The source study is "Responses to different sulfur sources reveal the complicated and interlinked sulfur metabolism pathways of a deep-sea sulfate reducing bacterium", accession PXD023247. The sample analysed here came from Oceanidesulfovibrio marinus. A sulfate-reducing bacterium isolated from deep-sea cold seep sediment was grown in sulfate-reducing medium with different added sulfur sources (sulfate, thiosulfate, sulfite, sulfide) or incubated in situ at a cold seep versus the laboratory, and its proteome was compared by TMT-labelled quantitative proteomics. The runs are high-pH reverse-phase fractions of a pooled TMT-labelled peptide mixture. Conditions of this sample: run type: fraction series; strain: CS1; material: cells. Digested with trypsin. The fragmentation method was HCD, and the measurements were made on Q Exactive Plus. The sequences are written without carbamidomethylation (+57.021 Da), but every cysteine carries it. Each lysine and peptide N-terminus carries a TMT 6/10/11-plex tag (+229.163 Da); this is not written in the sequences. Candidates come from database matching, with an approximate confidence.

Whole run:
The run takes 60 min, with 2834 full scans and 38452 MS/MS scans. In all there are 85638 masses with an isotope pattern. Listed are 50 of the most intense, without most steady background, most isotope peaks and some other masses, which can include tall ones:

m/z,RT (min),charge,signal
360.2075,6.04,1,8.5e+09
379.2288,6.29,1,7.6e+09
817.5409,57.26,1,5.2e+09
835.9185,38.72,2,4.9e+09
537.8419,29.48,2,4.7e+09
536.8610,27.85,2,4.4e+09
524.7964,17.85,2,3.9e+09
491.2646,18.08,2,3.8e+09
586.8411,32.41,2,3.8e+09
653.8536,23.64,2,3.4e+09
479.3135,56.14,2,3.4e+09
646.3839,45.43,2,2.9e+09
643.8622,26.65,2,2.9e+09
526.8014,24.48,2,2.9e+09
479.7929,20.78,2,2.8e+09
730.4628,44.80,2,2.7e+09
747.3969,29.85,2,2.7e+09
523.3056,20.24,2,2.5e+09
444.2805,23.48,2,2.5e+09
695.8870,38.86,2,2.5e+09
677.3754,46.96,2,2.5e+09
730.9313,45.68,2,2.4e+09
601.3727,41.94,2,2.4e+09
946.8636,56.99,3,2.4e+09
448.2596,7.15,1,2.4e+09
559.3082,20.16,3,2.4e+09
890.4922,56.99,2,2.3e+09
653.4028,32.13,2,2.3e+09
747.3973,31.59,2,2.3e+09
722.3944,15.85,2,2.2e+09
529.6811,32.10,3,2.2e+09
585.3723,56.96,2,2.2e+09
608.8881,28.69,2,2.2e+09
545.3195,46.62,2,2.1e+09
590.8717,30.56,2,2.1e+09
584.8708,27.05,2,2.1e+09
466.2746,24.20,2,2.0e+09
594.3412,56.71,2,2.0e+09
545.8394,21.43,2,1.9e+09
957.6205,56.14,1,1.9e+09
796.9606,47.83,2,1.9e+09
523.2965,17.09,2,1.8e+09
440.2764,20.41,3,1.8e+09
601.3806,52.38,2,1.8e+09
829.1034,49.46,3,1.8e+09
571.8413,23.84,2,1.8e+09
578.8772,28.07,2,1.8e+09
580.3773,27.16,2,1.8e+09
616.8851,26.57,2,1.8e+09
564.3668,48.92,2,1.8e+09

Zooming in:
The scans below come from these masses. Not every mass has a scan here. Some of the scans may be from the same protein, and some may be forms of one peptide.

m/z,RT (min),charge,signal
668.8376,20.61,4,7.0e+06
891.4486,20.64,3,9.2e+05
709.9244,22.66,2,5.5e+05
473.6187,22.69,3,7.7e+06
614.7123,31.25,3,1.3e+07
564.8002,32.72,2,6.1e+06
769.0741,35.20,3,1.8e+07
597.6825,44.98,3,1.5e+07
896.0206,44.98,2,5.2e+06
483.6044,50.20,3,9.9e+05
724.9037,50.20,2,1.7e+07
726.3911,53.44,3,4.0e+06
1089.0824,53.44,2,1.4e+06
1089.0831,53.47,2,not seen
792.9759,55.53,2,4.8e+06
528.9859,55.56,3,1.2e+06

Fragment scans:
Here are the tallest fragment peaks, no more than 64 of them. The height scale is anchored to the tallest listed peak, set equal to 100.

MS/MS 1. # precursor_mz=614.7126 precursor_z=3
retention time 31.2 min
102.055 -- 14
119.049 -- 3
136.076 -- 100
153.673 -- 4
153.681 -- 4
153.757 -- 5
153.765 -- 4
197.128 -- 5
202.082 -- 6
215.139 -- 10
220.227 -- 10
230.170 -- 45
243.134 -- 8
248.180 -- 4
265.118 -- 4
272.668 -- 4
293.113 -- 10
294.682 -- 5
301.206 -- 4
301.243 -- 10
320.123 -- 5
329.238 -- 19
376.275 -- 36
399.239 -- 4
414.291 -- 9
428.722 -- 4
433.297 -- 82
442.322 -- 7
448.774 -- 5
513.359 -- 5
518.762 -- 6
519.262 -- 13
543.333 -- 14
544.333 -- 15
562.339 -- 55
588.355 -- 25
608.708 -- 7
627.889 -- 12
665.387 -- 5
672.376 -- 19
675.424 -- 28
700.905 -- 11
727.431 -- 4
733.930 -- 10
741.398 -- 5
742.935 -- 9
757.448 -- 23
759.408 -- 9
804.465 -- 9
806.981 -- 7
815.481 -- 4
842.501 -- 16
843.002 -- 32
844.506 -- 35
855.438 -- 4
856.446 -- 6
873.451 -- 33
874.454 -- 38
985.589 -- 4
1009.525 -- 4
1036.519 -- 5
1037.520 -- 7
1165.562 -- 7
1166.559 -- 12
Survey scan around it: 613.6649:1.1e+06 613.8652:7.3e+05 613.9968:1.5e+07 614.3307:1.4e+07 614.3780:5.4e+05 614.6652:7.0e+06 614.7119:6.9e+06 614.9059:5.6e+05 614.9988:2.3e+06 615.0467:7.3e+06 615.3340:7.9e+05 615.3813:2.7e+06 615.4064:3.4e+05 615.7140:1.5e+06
Annotation:
- tag ion, 230.17
- y3^2, 294.68
- a1, 301.24
- b1, 329.24
- y1, 376.28
- b2, 442.32
- b3, 513.36
- y3, 588.36
- precursor-H2O^3, 608.71
- b10^2, 627.89
- y10^2, 665.39
- y11^2, 700.91
- y4-NH3, 727.43
- b12^2, 733.93
- y12^2, 757.45
- b6, 815.48
- b8, 985.59
Sequences that fit:
* VLASQSVALRPDK | almost certain
Likely also present: ALEESNYELEGK, charge 3, m/z 614.00; its peaks: b2 414.29, y2 433.30, b3 543.33, y3 562.34, b4 672.38, y4 675.42, b5 759.41, y5 804.47, b6 873.45, b7 1036.52, b8 1165.56

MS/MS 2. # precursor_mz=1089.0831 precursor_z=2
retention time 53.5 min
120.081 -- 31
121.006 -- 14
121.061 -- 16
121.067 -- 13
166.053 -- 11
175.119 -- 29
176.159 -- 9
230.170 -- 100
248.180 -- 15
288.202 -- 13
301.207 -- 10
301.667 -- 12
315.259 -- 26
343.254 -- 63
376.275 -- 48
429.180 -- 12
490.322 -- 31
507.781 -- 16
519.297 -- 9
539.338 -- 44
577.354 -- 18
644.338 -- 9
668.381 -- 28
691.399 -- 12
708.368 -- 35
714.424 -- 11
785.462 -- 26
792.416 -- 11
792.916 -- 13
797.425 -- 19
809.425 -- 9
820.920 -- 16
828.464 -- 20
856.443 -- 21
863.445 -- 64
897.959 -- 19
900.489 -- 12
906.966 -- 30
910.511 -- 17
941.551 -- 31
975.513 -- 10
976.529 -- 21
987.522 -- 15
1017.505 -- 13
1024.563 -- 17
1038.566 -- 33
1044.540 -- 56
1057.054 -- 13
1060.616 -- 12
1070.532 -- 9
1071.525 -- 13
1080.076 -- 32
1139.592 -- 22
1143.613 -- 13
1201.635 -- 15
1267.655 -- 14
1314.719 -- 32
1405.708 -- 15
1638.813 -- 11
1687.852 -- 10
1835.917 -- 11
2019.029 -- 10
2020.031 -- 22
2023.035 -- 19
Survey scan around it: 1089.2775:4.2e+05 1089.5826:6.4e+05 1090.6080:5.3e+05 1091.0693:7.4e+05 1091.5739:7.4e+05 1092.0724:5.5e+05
Annotation:
- imm(F), 120.08
- tag ion, 230.17
- a1, 315.26
- b1, 343.25
- y1, 376.28
- b2, 490.32
- y2, 539.34
- b3, 577.35
- y3, 668.38
- b4, 691.40
- y4, 797.43
- b6, 863.45
- y5, 910.51
- b7, 976.53
- y7, 1038.57
- precursor-H2O^2, 1080.08
- b8, 1139.59
- y8, 1201.64
- b10, 1267.66
- y9, 1314.72
- b13, 1638.81
Sequences that fit:
* LFSNGDLYGALEEYK | almost certain

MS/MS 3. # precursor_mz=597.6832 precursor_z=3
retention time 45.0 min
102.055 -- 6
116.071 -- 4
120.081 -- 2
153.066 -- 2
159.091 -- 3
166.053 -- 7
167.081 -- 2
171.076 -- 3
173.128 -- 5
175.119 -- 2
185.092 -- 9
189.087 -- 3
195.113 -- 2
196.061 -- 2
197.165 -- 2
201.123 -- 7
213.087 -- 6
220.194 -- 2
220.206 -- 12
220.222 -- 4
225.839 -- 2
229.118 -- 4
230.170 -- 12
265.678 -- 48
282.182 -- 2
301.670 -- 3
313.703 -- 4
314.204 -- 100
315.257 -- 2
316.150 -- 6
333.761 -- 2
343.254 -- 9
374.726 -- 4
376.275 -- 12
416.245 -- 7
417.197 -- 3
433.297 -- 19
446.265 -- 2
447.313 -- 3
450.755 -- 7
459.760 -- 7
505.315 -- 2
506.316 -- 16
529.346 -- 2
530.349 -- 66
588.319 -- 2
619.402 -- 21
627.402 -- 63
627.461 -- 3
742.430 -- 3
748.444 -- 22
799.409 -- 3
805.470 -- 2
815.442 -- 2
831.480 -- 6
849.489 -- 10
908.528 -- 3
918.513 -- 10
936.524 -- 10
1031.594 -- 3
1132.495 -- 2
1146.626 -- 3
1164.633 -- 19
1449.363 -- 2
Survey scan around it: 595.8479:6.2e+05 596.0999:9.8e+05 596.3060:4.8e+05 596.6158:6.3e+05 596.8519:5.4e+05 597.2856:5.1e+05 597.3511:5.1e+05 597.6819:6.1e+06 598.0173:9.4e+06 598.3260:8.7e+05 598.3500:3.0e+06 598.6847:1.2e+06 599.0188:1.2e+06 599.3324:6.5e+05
Annotation:
- imm(E), 102.06
- TS-H2O internal, 171.08
- SL-CO internal, 173.13
- DP-CO internal, 185.09
- TS internal, 189.09
- PP internal, 195.11
- SL internal, 201.12
- DP internal, 213.09
- LD internal, 229.12
- tag ion, 230.17
- y3^2, 265.68
- y4^2, 314.20
- a1, 315.26
- SLD internal, 316.15
- b1, 343.25
- y1, 376.28
- TSLD internal, 417.20
- y2, 433.30
- b2, 506.32
- y3, 530.35
- b3, 619.40
- y4, 627.40
- y5, 742.43
- b4, 748.44
- b5-H2O, 831.48
- b5, 849.49
- a6, 908.53
- b6-H2O, 918.51
- b6, 936.52
- b7-H2O, 1031.59
- b8-H2O, 1146.63
- b8, 1164.63
Sequences that fit:
* LYIETSLDPPGK | almost certain

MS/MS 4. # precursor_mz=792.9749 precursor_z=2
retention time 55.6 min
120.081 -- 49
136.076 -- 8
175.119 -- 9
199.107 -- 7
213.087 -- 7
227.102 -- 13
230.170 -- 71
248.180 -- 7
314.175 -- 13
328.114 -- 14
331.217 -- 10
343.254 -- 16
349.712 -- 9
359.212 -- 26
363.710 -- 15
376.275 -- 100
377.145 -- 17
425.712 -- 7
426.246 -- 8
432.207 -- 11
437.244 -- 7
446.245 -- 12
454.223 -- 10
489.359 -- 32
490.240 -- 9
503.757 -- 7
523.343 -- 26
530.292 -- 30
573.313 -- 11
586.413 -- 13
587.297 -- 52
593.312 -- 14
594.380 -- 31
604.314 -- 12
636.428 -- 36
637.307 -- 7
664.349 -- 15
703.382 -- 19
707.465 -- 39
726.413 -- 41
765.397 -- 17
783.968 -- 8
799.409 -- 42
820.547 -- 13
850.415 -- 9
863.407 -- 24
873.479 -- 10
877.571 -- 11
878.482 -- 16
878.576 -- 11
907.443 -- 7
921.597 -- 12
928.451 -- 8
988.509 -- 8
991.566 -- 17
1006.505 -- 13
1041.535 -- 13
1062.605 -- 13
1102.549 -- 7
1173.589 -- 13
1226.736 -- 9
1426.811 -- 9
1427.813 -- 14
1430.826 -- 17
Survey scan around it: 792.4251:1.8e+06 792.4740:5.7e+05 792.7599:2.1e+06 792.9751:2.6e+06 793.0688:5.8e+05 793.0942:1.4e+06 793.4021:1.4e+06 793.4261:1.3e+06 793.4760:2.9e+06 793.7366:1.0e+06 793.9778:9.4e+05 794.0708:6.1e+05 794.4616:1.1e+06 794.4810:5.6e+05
Annotation:
- imm(F), 120.08
- tag ion, 230.17
- a1, 331.22
- b1, 359.21
- y1, 376.28
- b2, 446.25
- y2, 523.34
- b3, 593.31
- y3, 594.38
- b4, 664.35
- y4, 707.47
- b5, 765.40
- precursor-H2O^2, 783.97
- y5, 820.55
- b6, 878.48
- y6, 921.60
- b7, 991.57
- b8, 1062.61
- y9, 1226.74
Sequences that fit:
* ESFATLLAFK | almost certain
Likely also present: WNPVFDNAVLEPEFPM(ox)AR, charge 3, m/z 793.07; its peaks: y1 175.12, y4 490.24, b2 530.29, y5 637.31, b4 726.41, y7 863.41, b5 873.48, b6 988.51, b7 1102.55, b8 1173.59

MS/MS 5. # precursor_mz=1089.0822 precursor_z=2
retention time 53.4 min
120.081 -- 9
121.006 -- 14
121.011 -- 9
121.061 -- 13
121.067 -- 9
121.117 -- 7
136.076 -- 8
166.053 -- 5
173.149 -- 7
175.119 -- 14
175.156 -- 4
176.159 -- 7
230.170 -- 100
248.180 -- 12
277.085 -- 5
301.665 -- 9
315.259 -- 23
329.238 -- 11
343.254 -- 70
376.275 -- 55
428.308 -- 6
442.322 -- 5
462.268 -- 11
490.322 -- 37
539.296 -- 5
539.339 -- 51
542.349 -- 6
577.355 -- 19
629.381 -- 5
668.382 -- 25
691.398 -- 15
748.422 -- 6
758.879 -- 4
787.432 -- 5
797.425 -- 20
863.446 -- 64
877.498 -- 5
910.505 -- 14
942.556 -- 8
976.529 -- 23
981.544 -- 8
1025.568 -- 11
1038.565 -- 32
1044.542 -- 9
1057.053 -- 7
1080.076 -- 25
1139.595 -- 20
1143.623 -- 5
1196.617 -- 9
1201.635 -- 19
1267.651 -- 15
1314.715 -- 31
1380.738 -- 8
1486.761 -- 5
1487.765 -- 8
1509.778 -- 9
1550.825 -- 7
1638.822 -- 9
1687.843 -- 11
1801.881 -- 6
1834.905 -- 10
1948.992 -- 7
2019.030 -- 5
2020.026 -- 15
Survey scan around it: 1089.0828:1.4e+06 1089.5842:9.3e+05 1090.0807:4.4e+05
The same precursor as scan 2 and at about the same time. Shared peaks include that scan's y1, y2, y3, y4, y5, y7, y8 and y9.
Annotation:
- imm(F), 120.08
- imm(Y), 136.08
- tag ion, 230.17
- a1, 315.26
- b1, 343.25
- y1, 376.28
- b2, 490.32
- y2, 539.34
- b3, 577.36
- y3, 668.38
- b4, 691.40
- b5, 748.42
- y4, 797.43
- b6, 863.45
- y5, 910.51
- b7, 976.53
- y6, 981.54
- y7, 1038.57
- precursor-H2O^2, 1080.08
- b8, 1139.60
- b9, 1196.62
- y8, 1201.64
- b10, 1267.65
- y9, 1314.72
- b11, 1380.74
- y11, 1486.76
- y11 M+1, 1487.77
- b12, 1509.78
- b13, 1638.82
- y13, 1687.84
- b14, 1801.88
- y14, 1834.91
Sequences that fit:
* LFSNGDLYGALEEYK | almost certain

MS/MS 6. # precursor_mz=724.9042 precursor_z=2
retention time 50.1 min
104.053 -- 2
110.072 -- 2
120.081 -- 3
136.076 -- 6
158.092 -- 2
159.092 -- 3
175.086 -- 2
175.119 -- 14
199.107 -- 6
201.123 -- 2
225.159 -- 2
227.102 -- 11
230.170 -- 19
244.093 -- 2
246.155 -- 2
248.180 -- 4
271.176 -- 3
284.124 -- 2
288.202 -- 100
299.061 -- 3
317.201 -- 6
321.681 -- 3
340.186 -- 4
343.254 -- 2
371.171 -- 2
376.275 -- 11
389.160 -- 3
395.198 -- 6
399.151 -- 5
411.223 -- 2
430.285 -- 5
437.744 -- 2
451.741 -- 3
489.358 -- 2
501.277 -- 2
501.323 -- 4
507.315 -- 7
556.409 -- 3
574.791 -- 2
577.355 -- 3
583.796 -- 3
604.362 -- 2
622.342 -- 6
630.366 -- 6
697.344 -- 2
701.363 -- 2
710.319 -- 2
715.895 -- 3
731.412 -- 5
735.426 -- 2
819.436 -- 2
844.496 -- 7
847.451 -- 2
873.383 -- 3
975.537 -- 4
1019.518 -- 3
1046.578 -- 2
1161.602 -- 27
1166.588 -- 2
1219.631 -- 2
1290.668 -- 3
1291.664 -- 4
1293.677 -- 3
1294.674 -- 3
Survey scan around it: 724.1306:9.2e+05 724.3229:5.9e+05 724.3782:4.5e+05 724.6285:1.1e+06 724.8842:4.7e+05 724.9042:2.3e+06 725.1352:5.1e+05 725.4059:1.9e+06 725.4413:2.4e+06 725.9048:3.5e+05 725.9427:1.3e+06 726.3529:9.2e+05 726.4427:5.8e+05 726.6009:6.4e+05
Annotation:
- imm(M), 104.05
- y1-NH3, 158.09
- y1, 175.12
- tag ion, 230.17
- y2-NH3, 271.18
- y2, 288.20
- b1, 317.20
- b2, 430.29
- b3, 501.32
- b4, 630.37
- y6-NH3, 701.36
- precursor-H2O^2, 715.90
- b5, 731.41
- y7, 819.44
- b6, 844.50
- b7, 975.54
- y9, 1019.52
- b8, 1046.58
- b9, 1161.60
Sequences that fit:
* SLAETLMADIR | almost certain

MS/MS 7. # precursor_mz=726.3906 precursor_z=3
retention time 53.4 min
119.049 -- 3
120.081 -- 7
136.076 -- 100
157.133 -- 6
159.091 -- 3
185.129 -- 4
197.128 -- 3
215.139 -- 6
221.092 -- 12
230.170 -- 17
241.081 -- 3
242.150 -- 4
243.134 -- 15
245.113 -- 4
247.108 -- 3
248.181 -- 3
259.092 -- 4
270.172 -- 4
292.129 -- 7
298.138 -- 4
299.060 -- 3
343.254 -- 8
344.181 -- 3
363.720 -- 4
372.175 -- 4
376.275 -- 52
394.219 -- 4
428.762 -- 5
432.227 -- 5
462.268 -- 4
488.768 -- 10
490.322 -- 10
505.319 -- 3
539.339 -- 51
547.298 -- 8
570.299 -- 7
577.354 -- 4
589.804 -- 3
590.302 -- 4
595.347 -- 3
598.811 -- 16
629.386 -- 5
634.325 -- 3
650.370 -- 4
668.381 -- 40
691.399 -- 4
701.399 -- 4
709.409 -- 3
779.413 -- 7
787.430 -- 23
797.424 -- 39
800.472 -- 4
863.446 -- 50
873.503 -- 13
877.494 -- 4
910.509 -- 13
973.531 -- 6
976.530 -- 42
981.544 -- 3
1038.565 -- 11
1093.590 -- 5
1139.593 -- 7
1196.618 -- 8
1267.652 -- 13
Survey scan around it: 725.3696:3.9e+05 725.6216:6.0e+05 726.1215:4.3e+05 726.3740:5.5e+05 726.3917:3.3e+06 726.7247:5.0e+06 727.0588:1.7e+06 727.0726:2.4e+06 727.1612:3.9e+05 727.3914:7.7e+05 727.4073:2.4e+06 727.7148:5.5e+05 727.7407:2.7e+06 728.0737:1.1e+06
The same neutral mass as scan 5, in a different charge state and at about the same time. Recurring here: that scan's b10, y1, y2, y3, y4, y5, y6 and y7.
Annotation:
- imm(F), 120.08
- imm(Y), 136.08
- AL-CO internal, 157.13
- AL internal, 185.13
- LE-CO internal, 215.14
- YG internal, 221.09
- tag ion, 230.17
- EE-H2O internal, 241.08
- GAL internal, 242.15
- LE internal, 243.13
- EE internal, 259.09
- y2^2, 270.17
- YGA internal, 292.13
- b1, 343.25
- LEE internal, 372.18
- y1, 376.28
- b2, 490.32
- y2, 539.34
- b3, 577.35
- y3-H2O, 650.37
- y3, 668.38
- b4, 691.40
- y4-H2O, 779.41
- y4, 797.42
- b6, 863.45
- y5, 910.51
- b7, 976.53
- y6, 981.54
- y7, 1038.57
- b8, 1139.59
- b9, 1196.62
- b10, 1267.65
Sequences that fit:
* LFSNGDLYGALEEYK | almost certain

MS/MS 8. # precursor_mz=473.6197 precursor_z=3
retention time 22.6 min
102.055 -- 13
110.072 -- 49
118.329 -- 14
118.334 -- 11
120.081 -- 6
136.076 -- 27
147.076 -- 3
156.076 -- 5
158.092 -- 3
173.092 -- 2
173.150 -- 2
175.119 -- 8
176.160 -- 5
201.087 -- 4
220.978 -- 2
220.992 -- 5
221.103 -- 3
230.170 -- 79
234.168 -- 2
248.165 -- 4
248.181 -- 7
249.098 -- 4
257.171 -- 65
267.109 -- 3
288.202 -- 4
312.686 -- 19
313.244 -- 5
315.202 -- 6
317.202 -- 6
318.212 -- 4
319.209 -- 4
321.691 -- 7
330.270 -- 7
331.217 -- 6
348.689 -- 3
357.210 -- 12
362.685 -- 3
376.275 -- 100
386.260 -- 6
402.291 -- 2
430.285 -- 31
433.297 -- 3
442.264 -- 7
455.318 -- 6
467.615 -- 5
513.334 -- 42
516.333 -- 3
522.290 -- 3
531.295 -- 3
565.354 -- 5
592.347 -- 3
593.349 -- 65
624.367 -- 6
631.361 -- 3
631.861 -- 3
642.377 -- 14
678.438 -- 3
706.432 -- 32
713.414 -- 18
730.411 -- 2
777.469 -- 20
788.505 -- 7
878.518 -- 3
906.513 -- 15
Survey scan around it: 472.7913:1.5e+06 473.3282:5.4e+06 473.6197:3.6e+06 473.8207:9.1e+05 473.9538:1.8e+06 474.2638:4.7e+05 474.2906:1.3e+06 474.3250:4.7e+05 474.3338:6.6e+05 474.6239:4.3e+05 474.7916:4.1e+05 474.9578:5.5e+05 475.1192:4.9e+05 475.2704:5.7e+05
Annotation:
- imm(E), 102.06
- imm(H), 110.07
- imm(Y), 136.08
- AE-CO internal, 173.09
- AE internal, 201.09
- tag ion, 230.17
- EH-H2O internal, 249.10
- y2^2, 257.17
- EH internal, 267.11
- y3-H2O^2, 312.69
- y3^2, 321.69
- b1, 331.22
- y4^2, 357.21
- y1, 376.28
- a2, 402.29
- b2, 430.29
- precursor-H2O^3, 467.62
- y2, 513.33
- b7^2, 522.29
- a3, 565.35
- b3, 593.35
- y3-H2O, 624.37
- y3, 642.38
- a4, 678.44
- b4, 706.43
- y4, 713.41
- b5, 777.47
- a6, 878.52
- b6, 906.51
Sequences that fit:
* TVYIAEHK | almost certain

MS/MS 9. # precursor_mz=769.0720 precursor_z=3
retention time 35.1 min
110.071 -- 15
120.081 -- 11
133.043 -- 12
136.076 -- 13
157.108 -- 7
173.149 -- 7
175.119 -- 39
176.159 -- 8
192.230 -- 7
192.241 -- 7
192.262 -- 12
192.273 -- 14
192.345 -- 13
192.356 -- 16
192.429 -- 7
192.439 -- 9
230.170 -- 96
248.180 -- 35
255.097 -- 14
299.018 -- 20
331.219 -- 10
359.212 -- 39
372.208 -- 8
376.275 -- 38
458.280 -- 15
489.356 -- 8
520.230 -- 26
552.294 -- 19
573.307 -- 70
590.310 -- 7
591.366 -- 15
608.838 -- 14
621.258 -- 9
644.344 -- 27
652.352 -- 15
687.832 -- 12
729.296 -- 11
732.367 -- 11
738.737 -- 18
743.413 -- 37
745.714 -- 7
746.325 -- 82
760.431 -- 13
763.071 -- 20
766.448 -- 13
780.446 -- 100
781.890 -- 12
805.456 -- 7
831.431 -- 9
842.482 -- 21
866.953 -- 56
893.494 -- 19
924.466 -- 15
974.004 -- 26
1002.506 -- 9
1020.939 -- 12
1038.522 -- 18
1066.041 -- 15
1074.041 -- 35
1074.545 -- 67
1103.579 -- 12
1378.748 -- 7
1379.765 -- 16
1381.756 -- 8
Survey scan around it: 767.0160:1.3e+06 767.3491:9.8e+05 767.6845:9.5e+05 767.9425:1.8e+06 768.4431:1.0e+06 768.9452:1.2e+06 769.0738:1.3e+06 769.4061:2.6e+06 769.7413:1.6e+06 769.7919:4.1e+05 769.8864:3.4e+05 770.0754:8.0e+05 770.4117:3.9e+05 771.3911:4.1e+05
Annotation:
- imm(C(cam)), 133.04
- y1-H2O, 157.11
- y1, 175.12
- tag ion, 230.17
- a1, 331.22
- b1, 359.21
- b2, 458.28
- y5, 520.23
- y8^2, 552.29
- b3, 573.31
- y9^2, 608.84
- b4, 644.34
- y10^2, 652.35
- y7-NH3, 729.30
- y11^2, 732.37
- b5, 743.41
- y7, 746.33
- precursor-H2O^3, 763.07
- b10^2, 780.45
- y13^2, 831.43
- b6, 842.48
- y14^2, 866.95
- b12^2, 893.49
- y15^2, 924.47
- y16^2, 974.00
- b7, 1002.51
- b16^2, 1066.04
- y8, 1103.58
Sequences that fit:
* EVDAVVCSLKPECGAGR | almost certain

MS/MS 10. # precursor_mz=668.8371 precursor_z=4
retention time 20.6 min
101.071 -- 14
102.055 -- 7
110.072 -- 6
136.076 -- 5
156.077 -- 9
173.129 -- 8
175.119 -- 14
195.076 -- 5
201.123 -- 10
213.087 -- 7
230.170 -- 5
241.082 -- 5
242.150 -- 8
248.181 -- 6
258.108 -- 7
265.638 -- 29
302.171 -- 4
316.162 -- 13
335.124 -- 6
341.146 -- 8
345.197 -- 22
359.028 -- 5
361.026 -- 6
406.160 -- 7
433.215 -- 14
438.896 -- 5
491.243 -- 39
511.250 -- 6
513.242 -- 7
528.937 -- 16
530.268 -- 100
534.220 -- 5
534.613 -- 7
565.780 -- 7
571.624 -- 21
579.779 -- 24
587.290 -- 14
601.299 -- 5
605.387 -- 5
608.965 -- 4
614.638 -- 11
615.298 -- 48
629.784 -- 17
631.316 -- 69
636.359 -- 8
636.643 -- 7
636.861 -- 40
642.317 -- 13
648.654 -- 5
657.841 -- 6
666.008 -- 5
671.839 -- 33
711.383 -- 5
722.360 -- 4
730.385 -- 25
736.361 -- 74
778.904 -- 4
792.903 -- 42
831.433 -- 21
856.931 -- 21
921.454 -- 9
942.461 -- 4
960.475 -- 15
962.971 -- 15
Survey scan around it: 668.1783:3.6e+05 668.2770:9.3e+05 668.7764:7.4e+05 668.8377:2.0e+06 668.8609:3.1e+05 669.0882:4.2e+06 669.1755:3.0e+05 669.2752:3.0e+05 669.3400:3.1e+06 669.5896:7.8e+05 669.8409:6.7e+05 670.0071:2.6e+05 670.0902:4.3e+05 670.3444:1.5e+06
Annotation:
- imm(Q), 101.07
- imm(E), 102.06
- imm(H), 110.07
- TV-CO internal, 173.13
- y1, 175.12
- TV internal, 201.12
- tag ion, 230.17
- LQ internal, 242.15
- QE internal, 258.11
- y5^2, 265.64
- TVT internal, 302.17
- y6^2, 316.16
- b1, 345.20
- y4, 433.22
- b12^3, 491.24
- b8^2, 511.25
- y5-NH3, 513.24
- b13^3, 528.94
- y5, 530.27
- b14^3, 571.62
- b9^2, 579.78
- b15^3, 614.64
- b10^2, 615.30
- y6, 631.32
- b11^2, 671.84
- y7, 730.39
- b12^2, 736.36
- b13^2, 792.90
- y8, 831.43
- b14^2, 856.93
- b15^2, 921.45
- y9-H2O, 942.46
- y9, 960.48
- b16-H2O^2, 962.97
Sequences that fit:
* DPAGQGHEHAIELQETVTPSGNR | almost certain

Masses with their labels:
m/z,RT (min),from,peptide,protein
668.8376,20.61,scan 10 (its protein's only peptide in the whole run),DPAGQGHEHAIELQETVTPSGNR,MerR family transcriptional regulator (A0A6P1ZQL0) (rests on one peptide)
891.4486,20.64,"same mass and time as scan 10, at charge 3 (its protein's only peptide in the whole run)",DPAGQGHEHAIELQETVTPSGNR,MerR family transcriptional regulator (A0A6P1ZQL0) (rests on one peptide)
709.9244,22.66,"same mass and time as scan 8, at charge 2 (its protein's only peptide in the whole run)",TVYIAEHK,TIGR03067 domain-containing protein (A0ABX6NK84) (rests on one peptide)
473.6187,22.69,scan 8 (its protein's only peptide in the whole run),TVYIAEHK,TIGR03067 domain-containing protein (A0ABX6NK84) (rests on one peptide)
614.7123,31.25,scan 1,VLASQSVALRPDK,Tetratricopeptide repeat protein (A0ABX6NLK3)
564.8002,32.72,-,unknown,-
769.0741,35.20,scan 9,EVDAVVCSLKPECGAGR,Tetratricopeptide repeat protein (A0ABX6NLK3)
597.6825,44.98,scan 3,LYIETSLDPPGK,Glycosyltransferase family 4 protein (A0ABX6NGP7)
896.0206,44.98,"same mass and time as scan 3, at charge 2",LYIETSLDPPGK,Glycosyltransferase family 4 protein (A0ABX6NGP7)
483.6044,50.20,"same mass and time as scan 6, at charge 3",SLAETLMADIR,Tetratricopeptide repeat protein (A0ABX6NLK3)
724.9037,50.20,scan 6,SLAETLMADIR,Tetratricopeptide repeat protein (A0ABX6NLK3)
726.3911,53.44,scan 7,LFSNGDLYGALEEYK,Tetratricopeptide repeat protein (A0ABX6NLK3)
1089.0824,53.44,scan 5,LFSNGDLYGALEEYK,Tetratricopeptide repeat protein (A0ABX6NLK3)
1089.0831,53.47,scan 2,LFSNGDLYGALEEYK,Tetratricopeptide repeat protein (A0ABX6NLK3)
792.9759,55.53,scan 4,ESFATLLAFK,Tetratricopeptide repeat protein (A0ABX6NLK3)
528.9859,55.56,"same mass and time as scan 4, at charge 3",ESFATLLAFK,Tetratricopeptide repeat protein (A0ABX6NLK3)

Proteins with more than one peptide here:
- Scans 1, 2, 4, 5, 6, 7 and 9: 5 peptides of Tetratricopeptide repeat protein (E8L03_17325, A0ABX6NLK3). These scans cover residues 29-38, 138-154, 230-240, 568-582 and 750-762 of its 792 residues.